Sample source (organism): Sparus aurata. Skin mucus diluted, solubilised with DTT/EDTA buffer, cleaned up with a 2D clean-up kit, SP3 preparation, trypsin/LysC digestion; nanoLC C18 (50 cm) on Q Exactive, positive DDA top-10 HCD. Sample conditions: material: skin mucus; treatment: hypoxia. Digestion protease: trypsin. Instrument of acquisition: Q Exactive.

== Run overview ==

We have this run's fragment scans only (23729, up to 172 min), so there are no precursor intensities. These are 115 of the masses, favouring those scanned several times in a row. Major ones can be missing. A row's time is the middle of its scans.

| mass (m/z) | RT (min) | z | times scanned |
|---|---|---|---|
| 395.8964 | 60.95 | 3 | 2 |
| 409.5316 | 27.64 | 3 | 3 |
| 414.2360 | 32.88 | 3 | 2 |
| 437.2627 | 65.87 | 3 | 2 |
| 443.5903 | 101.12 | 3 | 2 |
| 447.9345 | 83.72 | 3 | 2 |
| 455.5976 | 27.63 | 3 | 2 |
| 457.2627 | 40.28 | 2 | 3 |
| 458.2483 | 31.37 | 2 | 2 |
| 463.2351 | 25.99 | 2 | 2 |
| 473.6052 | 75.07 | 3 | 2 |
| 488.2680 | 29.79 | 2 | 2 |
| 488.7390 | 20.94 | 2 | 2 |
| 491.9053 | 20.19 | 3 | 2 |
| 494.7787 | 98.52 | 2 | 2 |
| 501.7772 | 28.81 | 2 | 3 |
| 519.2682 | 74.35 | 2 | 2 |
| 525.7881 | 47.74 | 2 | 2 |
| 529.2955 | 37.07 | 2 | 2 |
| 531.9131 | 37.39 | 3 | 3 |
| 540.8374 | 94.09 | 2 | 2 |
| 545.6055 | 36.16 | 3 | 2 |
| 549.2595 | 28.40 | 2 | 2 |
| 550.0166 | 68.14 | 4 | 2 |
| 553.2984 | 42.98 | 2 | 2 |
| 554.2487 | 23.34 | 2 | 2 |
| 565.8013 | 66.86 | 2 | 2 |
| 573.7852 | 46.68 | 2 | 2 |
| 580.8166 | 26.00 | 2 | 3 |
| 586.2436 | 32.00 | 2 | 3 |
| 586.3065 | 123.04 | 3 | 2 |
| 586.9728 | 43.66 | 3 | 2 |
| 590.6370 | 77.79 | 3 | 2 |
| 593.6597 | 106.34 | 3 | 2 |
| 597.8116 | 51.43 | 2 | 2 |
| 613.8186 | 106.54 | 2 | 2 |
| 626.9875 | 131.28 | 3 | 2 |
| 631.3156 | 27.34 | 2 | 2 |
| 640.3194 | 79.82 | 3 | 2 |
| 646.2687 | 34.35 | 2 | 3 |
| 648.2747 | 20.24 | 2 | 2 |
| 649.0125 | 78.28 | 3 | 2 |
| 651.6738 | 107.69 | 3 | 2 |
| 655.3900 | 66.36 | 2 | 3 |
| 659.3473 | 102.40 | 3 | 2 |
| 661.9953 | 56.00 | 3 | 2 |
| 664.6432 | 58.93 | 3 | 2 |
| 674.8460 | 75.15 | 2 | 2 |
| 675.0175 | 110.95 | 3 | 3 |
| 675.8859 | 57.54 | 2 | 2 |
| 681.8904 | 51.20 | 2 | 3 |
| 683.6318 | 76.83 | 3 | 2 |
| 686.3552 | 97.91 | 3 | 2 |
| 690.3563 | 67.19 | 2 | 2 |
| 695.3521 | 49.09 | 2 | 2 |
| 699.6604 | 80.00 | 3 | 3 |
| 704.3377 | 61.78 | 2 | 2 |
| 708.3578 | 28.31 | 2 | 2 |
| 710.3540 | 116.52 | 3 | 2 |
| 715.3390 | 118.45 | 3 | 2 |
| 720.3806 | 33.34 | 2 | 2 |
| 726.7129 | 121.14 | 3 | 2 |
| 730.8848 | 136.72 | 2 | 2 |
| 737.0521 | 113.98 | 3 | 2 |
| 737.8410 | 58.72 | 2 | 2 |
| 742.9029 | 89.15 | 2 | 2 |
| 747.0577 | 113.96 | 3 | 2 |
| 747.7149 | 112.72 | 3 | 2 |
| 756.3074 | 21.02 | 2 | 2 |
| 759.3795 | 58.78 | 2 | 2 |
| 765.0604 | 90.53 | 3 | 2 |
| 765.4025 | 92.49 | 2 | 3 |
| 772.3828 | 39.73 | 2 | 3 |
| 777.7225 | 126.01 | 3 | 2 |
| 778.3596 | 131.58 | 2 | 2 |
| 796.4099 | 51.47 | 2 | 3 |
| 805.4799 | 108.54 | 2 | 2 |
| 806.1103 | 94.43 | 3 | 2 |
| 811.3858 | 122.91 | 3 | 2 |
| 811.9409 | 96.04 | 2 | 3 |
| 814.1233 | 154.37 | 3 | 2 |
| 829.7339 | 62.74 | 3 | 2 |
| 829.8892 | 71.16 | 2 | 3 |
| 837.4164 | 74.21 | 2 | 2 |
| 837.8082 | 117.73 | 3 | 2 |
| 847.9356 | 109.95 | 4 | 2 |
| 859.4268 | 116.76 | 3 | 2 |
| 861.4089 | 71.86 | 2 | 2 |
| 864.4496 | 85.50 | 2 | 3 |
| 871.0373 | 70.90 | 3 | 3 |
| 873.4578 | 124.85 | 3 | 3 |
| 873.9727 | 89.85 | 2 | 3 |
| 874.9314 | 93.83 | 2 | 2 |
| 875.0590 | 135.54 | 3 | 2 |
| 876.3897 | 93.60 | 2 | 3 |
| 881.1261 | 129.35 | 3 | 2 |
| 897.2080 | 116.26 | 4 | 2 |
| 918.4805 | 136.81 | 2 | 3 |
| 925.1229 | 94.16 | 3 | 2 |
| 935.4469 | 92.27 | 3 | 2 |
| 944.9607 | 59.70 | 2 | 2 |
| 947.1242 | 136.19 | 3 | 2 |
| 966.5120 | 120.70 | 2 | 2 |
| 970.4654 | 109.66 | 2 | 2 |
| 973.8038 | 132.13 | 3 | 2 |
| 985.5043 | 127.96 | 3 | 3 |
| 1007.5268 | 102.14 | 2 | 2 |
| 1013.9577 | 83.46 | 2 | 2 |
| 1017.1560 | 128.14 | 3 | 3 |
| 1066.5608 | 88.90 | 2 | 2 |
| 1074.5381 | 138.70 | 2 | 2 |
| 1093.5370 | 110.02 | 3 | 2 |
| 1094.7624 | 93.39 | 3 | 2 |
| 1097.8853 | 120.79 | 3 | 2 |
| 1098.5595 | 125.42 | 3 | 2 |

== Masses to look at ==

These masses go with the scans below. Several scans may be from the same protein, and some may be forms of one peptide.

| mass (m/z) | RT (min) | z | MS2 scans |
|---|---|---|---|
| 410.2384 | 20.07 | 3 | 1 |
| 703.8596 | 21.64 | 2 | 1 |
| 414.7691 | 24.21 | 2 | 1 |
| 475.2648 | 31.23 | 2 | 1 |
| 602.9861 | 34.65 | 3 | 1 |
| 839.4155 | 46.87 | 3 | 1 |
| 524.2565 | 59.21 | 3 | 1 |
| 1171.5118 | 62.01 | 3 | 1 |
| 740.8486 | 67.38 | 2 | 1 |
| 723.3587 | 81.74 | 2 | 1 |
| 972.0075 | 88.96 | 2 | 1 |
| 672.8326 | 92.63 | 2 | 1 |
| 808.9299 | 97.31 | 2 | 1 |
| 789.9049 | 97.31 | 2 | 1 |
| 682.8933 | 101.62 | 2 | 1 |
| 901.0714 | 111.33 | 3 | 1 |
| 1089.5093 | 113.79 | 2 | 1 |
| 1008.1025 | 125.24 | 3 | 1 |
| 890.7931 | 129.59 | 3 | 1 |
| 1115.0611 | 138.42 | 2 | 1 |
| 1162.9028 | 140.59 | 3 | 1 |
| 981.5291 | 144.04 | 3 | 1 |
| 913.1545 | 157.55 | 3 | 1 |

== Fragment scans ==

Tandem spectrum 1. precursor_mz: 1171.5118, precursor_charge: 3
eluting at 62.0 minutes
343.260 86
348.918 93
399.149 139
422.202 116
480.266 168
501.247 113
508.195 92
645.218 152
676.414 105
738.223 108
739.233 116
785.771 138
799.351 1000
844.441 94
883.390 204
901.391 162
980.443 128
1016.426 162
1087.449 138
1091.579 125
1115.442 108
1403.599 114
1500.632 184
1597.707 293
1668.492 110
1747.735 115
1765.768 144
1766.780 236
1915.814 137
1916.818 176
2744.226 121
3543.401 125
Putative peptide: [Gln->pyro-Glu]-QETGMDYKPGMSPPSSAPAPPSTQADSSSC[Carbamidomethyl]PHAR
Conf.: 90%
Annotation: y15 2+ = 799.351; y15 = 1597.707; y17 isotope = 1766.780; y17 2+ = 883.390; y14 = 1500.632; b19 isotope = 1916.818; y4 = 480.266; y8 = 901.391; y9 = 1016.426; b6 = 645.218; y17 = 1765.768; b4 = 399.149; y10 = 1087.449; b19 = 1915.814; b17 = 1747.735; y13 = 1403.599

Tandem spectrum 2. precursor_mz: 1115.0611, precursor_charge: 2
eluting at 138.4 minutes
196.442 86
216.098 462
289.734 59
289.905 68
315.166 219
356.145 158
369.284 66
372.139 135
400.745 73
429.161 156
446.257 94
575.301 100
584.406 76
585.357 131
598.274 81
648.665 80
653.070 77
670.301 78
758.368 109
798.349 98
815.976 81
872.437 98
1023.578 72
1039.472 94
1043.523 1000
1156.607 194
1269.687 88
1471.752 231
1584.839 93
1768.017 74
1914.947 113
Putative peptide: TNVAGSDLSDLLPEEIEAEVK
Conf.: 90%
Annotation: y9 = 1043.523; b2 = 216.098; y13 = 1471.752; b3 = 315.166; y10 = 1156.607; int. PEE = 356.145; y18 = 1914.947; b8 = 758.368; y5 = 575.301; y4 = 446.257; y14 = 1584.839; y11 = 1269.687; int. PEEIE = 598.274

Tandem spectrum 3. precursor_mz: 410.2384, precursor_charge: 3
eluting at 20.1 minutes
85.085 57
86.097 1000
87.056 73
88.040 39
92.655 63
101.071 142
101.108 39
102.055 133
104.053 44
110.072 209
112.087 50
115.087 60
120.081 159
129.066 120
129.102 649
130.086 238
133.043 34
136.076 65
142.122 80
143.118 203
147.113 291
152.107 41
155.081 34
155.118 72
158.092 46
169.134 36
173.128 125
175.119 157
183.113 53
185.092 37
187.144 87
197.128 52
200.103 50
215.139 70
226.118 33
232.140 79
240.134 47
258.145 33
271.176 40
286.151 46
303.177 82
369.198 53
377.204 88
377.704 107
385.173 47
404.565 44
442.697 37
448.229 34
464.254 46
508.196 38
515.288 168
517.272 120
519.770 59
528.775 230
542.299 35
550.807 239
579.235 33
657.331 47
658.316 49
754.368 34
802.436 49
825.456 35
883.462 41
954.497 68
Putative peptide: KAGAVIREAGEK
Conf.: 90%
Annotation: Imm-L/I = 86.097; y1-H2O = 129.102; y1 = 147.113; y11 2+ = 550.807; y1-NH3 = 130.086; y10 2+ = 515.288; b3-H2O 2+ = 120.081; Imm-E = 102.055; b2-NH3 = 183.113; int. AGA = 200.103; Imm-R-NH3 = 112.087; y7 = 802.436; b3-NH3 = 240.134; precursor-NH3 3+ = 404.565; a1 = 101.108; y11-NH3 2+ = 542.299; y2-H2O = 258.145

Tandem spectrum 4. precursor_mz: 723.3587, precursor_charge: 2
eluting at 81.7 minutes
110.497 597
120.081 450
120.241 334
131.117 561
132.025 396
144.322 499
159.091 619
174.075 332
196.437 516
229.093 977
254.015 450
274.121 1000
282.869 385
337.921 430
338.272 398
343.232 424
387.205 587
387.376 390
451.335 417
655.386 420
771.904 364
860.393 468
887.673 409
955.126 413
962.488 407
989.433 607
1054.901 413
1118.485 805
Putative peptide: LC[Carbamidomethyl]LINDNEMPVK
Conf.: 90%
Annotation: b2 = 274.121; b3 = 387.205; y3 = 343.232

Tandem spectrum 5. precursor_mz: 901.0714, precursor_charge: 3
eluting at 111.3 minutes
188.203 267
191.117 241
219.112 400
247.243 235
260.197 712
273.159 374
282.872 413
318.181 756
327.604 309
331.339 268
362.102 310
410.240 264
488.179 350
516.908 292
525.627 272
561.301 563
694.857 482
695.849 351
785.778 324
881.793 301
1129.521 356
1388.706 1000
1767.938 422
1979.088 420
Putative peptide: AVFAMDDMTESDPTETEAAKWDLK
Conf.: 60%
Other candidates: something unlisted (40%)
Annotation: y12 = 1388.706; b3 = 318.181; y2 = 260.197; y4 = 561.301; y12 2+ = 694.857; int. MDD = 362.102

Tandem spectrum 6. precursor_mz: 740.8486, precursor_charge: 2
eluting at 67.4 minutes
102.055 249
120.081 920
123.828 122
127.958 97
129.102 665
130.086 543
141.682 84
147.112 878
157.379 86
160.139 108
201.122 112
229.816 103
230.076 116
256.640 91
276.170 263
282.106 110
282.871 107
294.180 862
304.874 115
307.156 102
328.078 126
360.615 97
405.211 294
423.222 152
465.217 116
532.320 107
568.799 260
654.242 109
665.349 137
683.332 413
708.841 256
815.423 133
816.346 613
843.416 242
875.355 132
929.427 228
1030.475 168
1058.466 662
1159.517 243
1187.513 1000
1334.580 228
Putative peptide: DNDSRIDLEEFK
Conf.: 99%
Annotation: b10 = 1187.513; Imm-F = 120.081; y1 = 147.112; y2 = 294.180; y1-H2O = 129.102; b9 = 1058.466; b7 = 816.346; y1-NH3 = 130.086; y11 2+ = 683.332; y3-H2O = 405.211; y2-H2O = 276.170; y9 2+ = 568.799; Imm-E = 102.055; a10 = 1159.517; b8 = 929.427; b11 = 1334.580; a9 = 1030.475; y3 = 423.222; y5 = 665.349; b3-NH3 = 328.078; b8 2+ = 465.217; b2 = 230.076

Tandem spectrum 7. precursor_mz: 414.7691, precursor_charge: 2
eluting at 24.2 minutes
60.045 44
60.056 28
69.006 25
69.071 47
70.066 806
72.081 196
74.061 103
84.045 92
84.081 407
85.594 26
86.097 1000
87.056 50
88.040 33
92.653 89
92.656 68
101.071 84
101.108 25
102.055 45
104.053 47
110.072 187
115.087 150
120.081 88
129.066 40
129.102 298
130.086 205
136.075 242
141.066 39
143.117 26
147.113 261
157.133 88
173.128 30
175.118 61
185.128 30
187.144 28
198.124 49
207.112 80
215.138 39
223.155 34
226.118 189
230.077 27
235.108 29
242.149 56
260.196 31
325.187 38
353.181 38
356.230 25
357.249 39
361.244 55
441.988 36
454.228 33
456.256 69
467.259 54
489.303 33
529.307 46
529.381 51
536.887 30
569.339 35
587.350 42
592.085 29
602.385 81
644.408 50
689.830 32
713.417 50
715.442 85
Putative peptide: IADRIIK
Conf.: 98%
Annotation: Imm-L/I = 86.097; Imm-K-NH3 = 84.081; y1-H2O = 129.102; y1 = 147.113; y1-NH3 = 130.086; a2 = 157.133; y6 = 715.442; b4 = 456.256; y4 = 529.381; y5 = 644.408; b5 = 569.339; Imm-D = 88.040; y2 = 260.196; b2 = 185.128; Imm-K = 101.108

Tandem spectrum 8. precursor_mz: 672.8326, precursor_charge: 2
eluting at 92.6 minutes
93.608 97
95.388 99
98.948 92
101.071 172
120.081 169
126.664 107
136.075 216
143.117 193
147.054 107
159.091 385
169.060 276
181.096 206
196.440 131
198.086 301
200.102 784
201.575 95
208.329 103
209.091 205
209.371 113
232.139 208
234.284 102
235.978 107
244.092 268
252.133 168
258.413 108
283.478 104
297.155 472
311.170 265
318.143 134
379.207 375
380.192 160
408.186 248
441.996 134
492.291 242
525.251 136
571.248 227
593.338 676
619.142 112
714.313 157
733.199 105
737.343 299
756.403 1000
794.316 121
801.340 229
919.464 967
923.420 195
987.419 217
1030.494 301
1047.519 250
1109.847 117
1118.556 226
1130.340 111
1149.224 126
Putative peptide: EPAQYYTLFGR
Conf.: 99%
Annotation: y6 = 756.403; y7 = 919.464; int. AQ = 200.102; y5 = 593.338; int. PAQ = 297.155; y3 = 379.207; y8-NH3 = 1030.494; y8 = 1047.519; b4-H2O = 408.186; y4 = 492.291; b5-H2O = 571.248; y9 = 1118.556; Imm-Y = 136.075; y2 = 232.139; b2-H2O = 209.091; Imm-Q = 101.071; Imm-F = 120.081

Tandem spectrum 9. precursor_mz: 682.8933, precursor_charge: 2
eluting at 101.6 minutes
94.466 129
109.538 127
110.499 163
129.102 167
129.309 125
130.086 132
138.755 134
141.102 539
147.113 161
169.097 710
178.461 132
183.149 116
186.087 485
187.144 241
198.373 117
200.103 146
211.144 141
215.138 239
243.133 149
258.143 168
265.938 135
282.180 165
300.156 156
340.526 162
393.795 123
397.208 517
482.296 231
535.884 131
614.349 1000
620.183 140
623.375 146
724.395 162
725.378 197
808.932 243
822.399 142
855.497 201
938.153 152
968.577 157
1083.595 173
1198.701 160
Putative peptide: PALDLLQPIEQK
Conf.: 99%
Annotation: y5 = 614.349; b2 = 169.097; a2 = 141.102; b4 = 397.208; int. IE-CO = 215.138; y7 = 855.497; y6-NH3 = 725.378; y9 = 1083.595; y2-NH3 = 258.143; y1-H2O = 129.102; b3 = 282.180; y6-H2O = 724.395; y1 = 147.113; y8 = 968.577; int. ALD = 300.156; int. IE = 243.133; b6 = 623.375; int. PI = 211.144; y1-NH3 = 130.086; int. PI-CO = 183.149

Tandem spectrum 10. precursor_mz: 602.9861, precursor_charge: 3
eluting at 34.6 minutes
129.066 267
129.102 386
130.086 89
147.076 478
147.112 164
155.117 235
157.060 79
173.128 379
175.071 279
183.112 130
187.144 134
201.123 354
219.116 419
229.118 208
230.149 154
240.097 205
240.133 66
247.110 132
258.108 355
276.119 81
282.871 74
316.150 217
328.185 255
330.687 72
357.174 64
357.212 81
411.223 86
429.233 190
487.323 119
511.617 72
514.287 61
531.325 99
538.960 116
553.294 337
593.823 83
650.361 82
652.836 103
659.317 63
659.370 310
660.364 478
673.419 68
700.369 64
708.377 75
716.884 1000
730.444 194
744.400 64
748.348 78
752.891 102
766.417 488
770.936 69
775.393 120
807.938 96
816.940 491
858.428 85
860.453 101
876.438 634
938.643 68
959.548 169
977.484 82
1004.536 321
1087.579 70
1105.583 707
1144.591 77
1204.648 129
Putative peptide: SSTVDLVTKTDERVEK
Conf.: 99%
Annotation: y12 2+ = 716.884; y9 = 1105.583; y7 = 876.438; y14 2+ = 816.940; y13 2+ = 766.417; a2 = 147.076; y5 = 660.364; y1-H2O = 129.102; int. TV-CO = 173.128; b3-H2O = 258.108; int. TV = 201.123; y9 2+ = 553.294; y8 = 1004.536; y11 2+ = 659.370; b2 = 175.071; int. VDL = 328.185; int. TVD = 316.150; int. DL = 229.118; int. TVDL = 429.233; y1 = 147.112; int. TK = 230.149; int. TV-H2O = 183.112; y10 = 1204.648; y6 = 775.393; y15 2+ = 860.453; y4 = 531.325; y14-H2O 2+ = 807.938; y1-NH3 = 130.086; y7-H2O = 858.428; y10-H2O 2+ = 593.823; y11-H2O 2+ = 650.361; y3-H2O = 357.212; b3 = 276.119; b2-H2O = 157.060; y12-NH3 2+ = 708.377; y5 2+ = 330.687; y9-H2O = 1087.579; b4-H2O = 357.174

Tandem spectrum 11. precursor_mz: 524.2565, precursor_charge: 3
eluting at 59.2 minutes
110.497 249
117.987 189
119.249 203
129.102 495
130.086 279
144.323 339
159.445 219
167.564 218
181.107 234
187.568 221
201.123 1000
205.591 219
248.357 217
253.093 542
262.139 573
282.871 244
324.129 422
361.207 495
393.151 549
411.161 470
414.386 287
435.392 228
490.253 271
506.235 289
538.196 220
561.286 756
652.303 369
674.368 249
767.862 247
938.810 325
Putative peptide: DHASIQMNIAEVDK
Conf.: 99%
Annotation: int. SI = 201.123; y5 = 561.286; y2 = 262.139; b4-H2O = 393.151; b2 = 253.093; y3 = 361.207; y1-H2O = 129.102; b4 = 411.161; b3 = 324.129; b6 = 652.303; b5-H2O = 506.235; y1-NH3 = 130.086; y4 = 490.253; y6 = 674.368; y3 2+ = 181.107

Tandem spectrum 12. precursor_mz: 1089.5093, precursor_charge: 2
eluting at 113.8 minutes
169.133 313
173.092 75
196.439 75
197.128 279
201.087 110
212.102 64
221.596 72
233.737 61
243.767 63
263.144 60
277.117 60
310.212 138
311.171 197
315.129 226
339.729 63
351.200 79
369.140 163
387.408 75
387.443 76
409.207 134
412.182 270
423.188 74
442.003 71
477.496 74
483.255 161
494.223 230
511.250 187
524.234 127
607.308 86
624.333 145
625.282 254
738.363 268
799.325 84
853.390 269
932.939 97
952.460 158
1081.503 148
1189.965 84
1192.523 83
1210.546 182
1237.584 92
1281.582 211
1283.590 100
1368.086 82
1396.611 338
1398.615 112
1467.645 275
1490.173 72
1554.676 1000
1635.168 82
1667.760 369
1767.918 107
Putative peptide: AENPVISADAEEVDLTDFDK
Conf.: 99%
Annotation: y14 = 1554.676; y15 = 1667.760; y12 = 1396.611; int. PV-CO = 169.133; int. PV = 197.128; y13 = 1467.645; b4 = 412.182; y7 = 853.390; y6 = 738.363; y5 = 625.282; b5-NH3 = 494.223; b3 = 315.129; y11 = 1281.582; int. NPV = 311.171; b5 = 511.250; y10 = 1210.546; a5 = 483.255; y8 = 952.460; y9 = 1081.503; b6 = 624.333; int. PVI = 310.212; y3 = 409.207; y4 = 524.234; b2 = 201.087; b6-NH3 = 607.308; y10-H2O = 1192.523; a2 = 173.092; int. NP = 212.102

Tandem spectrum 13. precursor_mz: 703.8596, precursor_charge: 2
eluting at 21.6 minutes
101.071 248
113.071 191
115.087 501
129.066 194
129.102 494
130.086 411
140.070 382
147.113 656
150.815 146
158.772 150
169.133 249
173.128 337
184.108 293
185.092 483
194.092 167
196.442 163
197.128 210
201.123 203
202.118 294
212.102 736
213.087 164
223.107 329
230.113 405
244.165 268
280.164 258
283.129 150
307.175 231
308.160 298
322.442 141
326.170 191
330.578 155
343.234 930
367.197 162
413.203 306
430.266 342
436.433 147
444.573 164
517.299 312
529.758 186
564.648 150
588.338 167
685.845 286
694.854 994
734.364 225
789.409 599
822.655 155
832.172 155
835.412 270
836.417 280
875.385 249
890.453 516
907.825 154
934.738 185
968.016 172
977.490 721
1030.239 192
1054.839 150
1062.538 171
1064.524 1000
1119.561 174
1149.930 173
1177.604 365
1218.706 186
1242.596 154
Putative peptide: QTLSSTNSASSPVK
Conf.: 99%
Annotation: y11 = 1064.524; precursor-H2O 2+ = 694.854; y3 = 343.234; b2-H2O = 212.102; y10 = 977.490; y1 = 147.113; y8 = 789.409; y9 = 890.453; y1-H2O = 129.102; int. SP = 185.092; y1-NH3 = 130.086; b2 = 230.113; y12 = 1177.604; y4 = 430.266; int. LS-CO = 173.128; y5 = 517.299; b4-NH3 = 413.203; a2 = 202.118; int. PV-CO = 169.133; a1 = 101.071; int. PV = 197.128; int. LS = 201.123; b3-NH3 = 326.170; y6 = 588.338; b2-NH3 = 213.087; b13-H2O = 1242.596

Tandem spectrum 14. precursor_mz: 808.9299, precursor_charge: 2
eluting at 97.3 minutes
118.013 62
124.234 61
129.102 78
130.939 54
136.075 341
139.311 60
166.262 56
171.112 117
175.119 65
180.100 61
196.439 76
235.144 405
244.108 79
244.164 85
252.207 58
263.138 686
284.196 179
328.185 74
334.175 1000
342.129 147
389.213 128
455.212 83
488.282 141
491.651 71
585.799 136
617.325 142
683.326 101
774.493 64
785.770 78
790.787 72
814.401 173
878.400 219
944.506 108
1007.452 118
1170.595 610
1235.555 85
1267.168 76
Putative peptide: VYALPEDLVEVNQK
Conf.: 99%
Annotation: b3 = 334.175; b2 = 263.138; y10 = 1170.595; a2 = 235.144; Imm-Y = 136.075; int. PED = 342.129; y5 = 617.325; y4 = 488.282; y10 2+ = 585.799; y3 = 389.213; y8 = 944.506; int. PEDLVE = 683.326; int. LPED = 455.212; y1-H2O = 129.102; int. DLV = 328.185

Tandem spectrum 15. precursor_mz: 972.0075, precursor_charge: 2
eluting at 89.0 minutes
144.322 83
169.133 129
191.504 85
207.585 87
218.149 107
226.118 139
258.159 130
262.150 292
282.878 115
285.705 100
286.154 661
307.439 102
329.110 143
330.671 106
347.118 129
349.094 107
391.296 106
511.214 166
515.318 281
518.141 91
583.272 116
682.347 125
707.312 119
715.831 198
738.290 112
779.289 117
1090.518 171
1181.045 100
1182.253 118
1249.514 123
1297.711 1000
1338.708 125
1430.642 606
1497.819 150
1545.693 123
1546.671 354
Putative peptide: DSSGVSLPQSLQQTPSIAK
Conf.: 90%
Annotation: y12 = 1297.711; y5 = 515.318; y14 = 1497.819; b4-H2O = 329.110; b4 = 347.118; int. PQSLQQ = 682.347; y2 = 218.149

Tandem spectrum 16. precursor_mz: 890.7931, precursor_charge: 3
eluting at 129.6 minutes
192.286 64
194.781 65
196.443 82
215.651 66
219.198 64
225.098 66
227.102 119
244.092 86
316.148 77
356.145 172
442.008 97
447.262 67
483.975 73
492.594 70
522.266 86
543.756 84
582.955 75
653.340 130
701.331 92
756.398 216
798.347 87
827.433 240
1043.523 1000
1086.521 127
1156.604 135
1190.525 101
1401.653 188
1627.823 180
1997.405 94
Against scan 2, the neutral mass is about 441.25 Da heavier. Recurring here: that scan's y9 and y10. Moved by the same mass: that scan's b3 to 756.398 (b7 here).
Putative peptide: IGDRTNVAGSDLSDLLPEEIEAEVK
Conf.: 90%
Annotation: y9 = 1043.523; b8 = 827.433; b7 = 756.398; b14 = 1401.653; b16 = 1627.823; int. PEE = 356.145; y10 = 1156.604; b11 = 1086.521; int. PE = 227.102; b14 2+ = 701.331; y9 2+ = 522.266; b11 2+ = 543.756; int. SDL = 316.148

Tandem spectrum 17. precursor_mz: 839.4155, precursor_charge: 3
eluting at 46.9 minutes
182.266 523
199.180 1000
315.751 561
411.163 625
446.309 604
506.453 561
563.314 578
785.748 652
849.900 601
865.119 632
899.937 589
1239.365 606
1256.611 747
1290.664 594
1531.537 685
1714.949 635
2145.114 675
Putative peptide: unknown

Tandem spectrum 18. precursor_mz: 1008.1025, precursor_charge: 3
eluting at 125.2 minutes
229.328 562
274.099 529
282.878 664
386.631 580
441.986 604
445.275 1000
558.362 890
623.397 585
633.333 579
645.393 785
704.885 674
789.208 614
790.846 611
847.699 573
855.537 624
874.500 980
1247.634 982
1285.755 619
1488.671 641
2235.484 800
Putative peptide: VDQC[Carbamidomethyl]SGSTGC[Carbamidomethyl]FDTC[Carbamidomethyl]SLNC[Carbamidomethyl]VTQSLGALGK
Conf.: 60%
Other candidates: something unlisted (40%)
Annotation: y5 = 445.275; y12 = 1247.634; y9 = 874.500; y6 = 558.362; y7 = 645.393

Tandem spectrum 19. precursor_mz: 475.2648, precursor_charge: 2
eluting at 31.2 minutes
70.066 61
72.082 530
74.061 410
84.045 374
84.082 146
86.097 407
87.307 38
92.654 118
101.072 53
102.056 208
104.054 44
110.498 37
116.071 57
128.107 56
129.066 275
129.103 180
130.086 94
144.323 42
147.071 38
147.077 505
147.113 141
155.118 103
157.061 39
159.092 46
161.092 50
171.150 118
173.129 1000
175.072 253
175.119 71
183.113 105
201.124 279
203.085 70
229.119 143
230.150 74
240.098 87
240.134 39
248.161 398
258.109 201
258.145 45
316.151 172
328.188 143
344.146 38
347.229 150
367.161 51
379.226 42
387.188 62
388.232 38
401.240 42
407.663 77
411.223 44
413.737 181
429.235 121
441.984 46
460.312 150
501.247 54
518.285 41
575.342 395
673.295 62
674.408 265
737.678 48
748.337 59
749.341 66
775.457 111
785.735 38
Compared with scan 10, the neutral mass is about 857.42 Da lighter. Shared peaks include scan 10's b2 and y1. Moved by the same mass, divided by the ion's charge: scan 10's y9 to 248.161 (y2 here), y10 to 347.229 (y3 here), y14 2+ to 388.232 (y7 2+ here).
Putative peptide: SSTVDLVTK
Conf.: 99%
Annotation: int. TV-CO = 173.129; Imm-V = 72.082; a2 = 147.077; Imm-T = 74.061; Imm-L/I = 86.097; y2 = 248.161; y5 = 575.342; int. TV = 201.124; y6 = 674.408; b2 = 175.072; b3-H2O = 258.109; y1-H2O = 129.103; int. TVD = 316.151; y3 = 347.229; y4 = 460.312; Imm-K-NH3 = 84.082; int. DL = 229.119; int. VDL = 328.188; y1 = 147.113; int. TVDL = 429.235; y7 = 775.457; int. TV-H2O = 183.113; y1-NH3 = 130.086; y2-H2O = 230.150; y7-H2O 2+ = 379.226; b2-H2O = 157.061; y7 2+ = 388.232

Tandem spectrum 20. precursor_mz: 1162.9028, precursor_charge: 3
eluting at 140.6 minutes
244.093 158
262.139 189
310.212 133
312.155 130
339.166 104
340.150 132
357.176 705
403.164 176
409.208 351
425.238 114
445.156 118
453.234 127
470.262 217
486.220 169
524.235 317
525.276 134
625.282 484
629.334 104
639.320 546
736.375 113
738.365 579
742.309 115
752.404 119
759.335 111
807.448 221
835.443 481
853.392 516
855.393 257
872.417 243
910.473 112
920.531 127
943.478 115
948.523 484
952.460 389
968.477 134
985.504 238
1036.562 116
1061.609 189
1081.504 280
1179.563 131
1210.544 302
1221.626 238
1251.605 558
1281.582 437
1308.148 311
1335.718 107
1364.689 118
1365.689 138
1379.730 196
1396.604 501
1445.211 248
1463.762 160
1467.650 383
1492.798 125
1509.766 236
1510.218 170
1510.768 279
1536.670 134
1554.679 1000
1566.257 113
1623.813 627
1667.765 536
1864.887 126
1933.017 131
Relative to scan 12, the neutral mass is about 1308.68 Da heavier. The peaks in common include that scan's y8, y9, y10, y11, y12, y13, y14 and y15. Moved by the same mass: scan 12's b2 to 1509.766 (b13 here), b3 to 1623.813 (b14 here), b6 to 1933.017 (b17 here).
Putative peptide: LNELEC[Carbamidomethyl]LLPARAENPVISADAEEVDLTDFDK
Conf.: 99%
Annotation: y14 = 1554.679; b3 = 357.176; b14 = 1623.813; y6 = 738.365; y23 2+ = 1251.605; int. PARAEN = 639.320; y15 = 1667.765; y7 = 853.392; y12 = 1396.604; y5 = 625.282; y11 = 1281.582; y8 = 952.460; y13 = 1467.650; y3 = 409.208; y4 = 524.235; y24 2+ = 1308.148; y10 = 1210.544; y9 = 1081.504; b13 isotope = 1510.768; b7-NH3 = 855.393; b7 = 872.417; b8 = 985.504; b13 = 1509.766; b4 = 470.262; y2 = 262.139; int. LEC[Carbamidomethyl] = 403.164; int. NELE = 486.220; int. NE = 244.093; int. PARAE = 525.276; y14-H2O = 1536.670; b8-NH3 = 968.477; int. PVI = 310.212; b3-NH3 = 340.150; b17 = 1933.017; b4-NH3 = 453.234; y25 2+ = 1364.689; int. DAEE = 445.156; b6-NH3 = 742.309; b16 2+ = 910.473; b6 = 759.335; b3-H2O = 339.166

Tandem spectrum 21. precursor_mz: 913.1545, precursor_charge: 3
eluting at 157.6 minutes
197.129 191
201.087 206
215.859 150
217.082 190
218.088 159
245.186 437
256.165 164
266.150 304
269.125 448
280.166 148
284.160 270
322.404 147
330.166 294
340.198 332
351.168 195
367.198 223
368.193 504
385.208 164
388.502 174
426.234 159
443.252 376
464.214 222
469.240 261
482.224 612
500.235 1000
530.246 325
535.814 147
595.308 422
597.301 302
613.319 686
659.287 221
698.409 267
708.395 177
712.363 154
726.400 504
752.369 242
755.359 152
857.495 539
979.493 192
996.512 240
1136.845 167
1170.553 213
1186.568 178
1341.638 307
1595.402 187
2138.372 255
Putative peptide: GNPVTQTANIESELAELLPSVTDLLL
Conf.: 90%
Annotation: int. PSVTD = 500.235; int. PSVTDL = 613.319; y8 = 857.495; b4 = 368.193; b3 = 269.125; y2 = 245.186; int. TDLL = 443.252; a4 = 340.198; b13 = 1341.638; int. PSV-H2O = 266.150; b6 = 597.301; int. IES = 330.166; int. PSV = 284.160; b5 = 469.240; b10 = 996.512; b4-NH3 = 351.168; b10-NH3 = 979.493; int. PSVT = 385.208; int. PVTQ = 426.234

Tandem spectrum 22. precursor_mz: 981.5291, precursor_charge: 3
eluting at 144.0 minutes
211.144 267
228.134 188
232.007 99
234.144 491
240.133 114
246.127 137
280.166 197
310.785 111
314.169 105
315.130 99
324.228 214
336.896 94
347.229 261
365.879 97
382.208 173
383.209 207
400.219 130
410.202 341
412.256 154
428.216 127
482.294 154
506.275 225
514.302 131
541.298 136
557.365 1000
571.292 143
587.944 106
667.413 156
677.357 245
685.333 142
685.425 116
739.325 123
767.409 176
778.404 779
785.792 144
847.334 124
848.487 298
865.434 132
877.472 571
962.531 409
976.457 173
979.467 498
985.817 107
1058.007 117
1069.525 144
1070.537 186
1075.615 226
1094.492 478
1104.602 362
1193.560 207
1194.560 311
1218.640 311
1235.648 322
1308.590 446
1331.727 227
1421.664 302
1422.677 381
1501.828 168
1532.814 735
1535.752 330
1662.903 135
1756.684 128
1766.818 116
Putative peptide: ITWLAETNSAPLLPTVC[Carbamidomethyl]INYQPLISK
Conf.: 90%
Annotation: y5 = 557.365; y13 = 1532.814; y2 = 234.144; y8 = 962.531; y10 = 1235.648; y7 = 848.487; y3 = 347.229; y9 = 1075.615; int. PLL = 324.228; b3-H2O = 383.209; b10-H2O isotope = 1070.537; y6-H2O = 667.413; b10-H2O = 1069.525; int. PTVC[Carbamidomethyl]I = 571.292; int. PTVC[Carbamidomethyl]IN = 685.333; b4 = 514.302; y6 = 685.425; int. LAE = 314.169
Likely also present: EAGGILLDVDGGPFDLMSR (2+), giving b4 = 315.130; b5 = 428.216; y4 = 506.275; b6 = 541.298; y9 = 979.467; y10 = 1094.492; y11 = 1193.560; y12 = 1308.590; y13 = 1421.664

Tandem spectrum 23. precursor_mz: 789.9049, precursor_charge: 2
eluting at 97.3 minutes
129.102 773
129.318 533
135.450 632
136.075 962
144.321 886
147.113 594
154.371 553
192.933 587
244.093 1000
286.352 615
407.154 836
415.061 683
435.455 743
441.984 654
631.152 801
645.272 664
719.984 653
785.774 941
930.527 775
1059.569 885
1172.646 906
Putative peptide: NEYLEELTGQAIAK
Conf.: 90%
Annotation: b2 = 244.093; Imm-Y = 136.075; y11 = 1172.646; y10 = 1059.569; b3 = 407.154; y9 = 930.527; y1-H2O = 129.102; y1 = 147.113

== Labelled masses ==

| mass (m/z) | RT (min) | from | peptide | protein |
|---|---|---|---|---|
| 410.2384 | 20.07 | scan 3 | KAGAVIREAGEK | Inositol-1-monophosphatase (A0A671WGG2) |
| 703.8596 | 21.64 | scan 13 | QTLSSTNSASSPVK | larp1b |
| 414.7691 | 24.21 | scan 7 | IADRIIK | Inositol-1-monophosphatase (A0A671WGG2) |
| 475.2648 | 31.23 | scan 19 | SSTVDLVTK | Inositol-1-monophosphatase (A0A671WGG2) |
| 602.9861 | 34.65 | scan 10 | SSTVDLVTKTDERVEK | Inositol-1-monophosphatase (A0A671WGG2) |
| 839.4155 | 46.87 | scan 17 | unknown | - |
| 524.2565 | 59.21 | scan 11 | DHASIQMNIAEVDK | RPS21 |
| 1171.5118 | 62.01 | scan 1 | [Gln->pyro-Glu]-QETGMDYKPGMSPPSSAPAPPSTQADSSSC[Carbamidomethyl]PHAR | EPRS1 |
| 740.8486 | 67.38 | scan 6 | DNDSRIDLEEFK | Plastin-3 (A0A671WPF7) |
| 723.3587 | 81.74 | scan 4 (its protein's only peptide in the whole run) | LC[Carbamidomethyl]LINDNEMPVK | IPO7 (rests on one peptide) |
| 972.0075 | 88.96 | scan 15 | DSSGVSLPQSLQQTPSIAK | RNF31 |
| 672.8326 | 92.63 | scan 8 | EPAQYYTLFGR | EPRS1 |
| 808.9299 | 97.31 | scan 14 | VYALPEDLVEVNQK | Plastin-3 (A0A671WPF7) |
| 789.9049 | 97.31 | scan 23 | NEYLEELTGQAIAK | DHX58 |
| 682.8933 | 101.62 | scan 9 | PALDLLQPIEQK | GDI2 |
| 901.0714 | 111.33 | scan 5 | AVFAMDDMTESDPTETEAAKWDLK (uncertain) | SUCLG2, if the peptide is right |
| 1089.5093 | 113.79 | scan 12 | AENPVISADAEEVDLTDFDK | DNAJA2 |
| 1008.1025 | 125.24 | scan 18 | VDQC[Carbamidomethyl]SGSTGC[Carbamidomethyl]FDTC[Carbamidomethyl]SLNC[Carbamidomethyl]VTQSLGALGK (uncertain) | C1q domain-containing protein (A0A671XYN3), if the peptide is right |
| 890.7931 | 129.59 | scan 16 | IGDRTNVAGSDLSDLLPEEIEAEVK | NOP58 |
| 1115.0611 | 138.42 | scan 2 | TNVAGSDLSDLLPEEIEAEVK | NOP58 |
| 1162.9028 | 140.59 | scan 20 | LNELEC[Carbamidomethyl]LLPARAENPVISADAEEVDLTDFDK | DNAJA2 |
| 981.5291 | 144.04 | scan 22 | ITWLAETNSAPLLPTVC[Carbamidomethyl]INYQPLISK | EPRS1 |
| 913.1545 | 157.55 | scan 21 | GNPVTQTANIESELAELLPSVTDLLL | RABGGTA |

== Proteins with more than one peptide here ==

- Scans 1, 8 and 22: 3 peptides of Bifunctional glutamate/proline--tRNA ligase (EPRS1, A0A671YUF6). These scans cover residues 612-637, 802-835 and 1663-1673 of its 1675 residues.
- Scans 2 and 16: 2 peptides of Nucleolar protein 58 (NOP58, A0A671Z2K8). These scans cover residues 212-236 of its 539 residues.
- Scans 3, 7, 10 and 19: 4 peptides of Inositol-1-monophosphatase (LOC115570187, A0A671WGG2). These scans cover residues 19-30, 38-53 and 261-267 of its 284 residues.
- Scans 6 and 14: 2 peptides of Plastin-3 (LOC115568982, A0A671WPF7). These scans cover residues 45-56 and 582-595 of its 612 residues.
- Scans 12 and 20: 2 peptides of DnaJ homolog subfamily A member 2 (DNAJA2, A0A671VM37). These scans cover residues 366-396 of its 429 residues.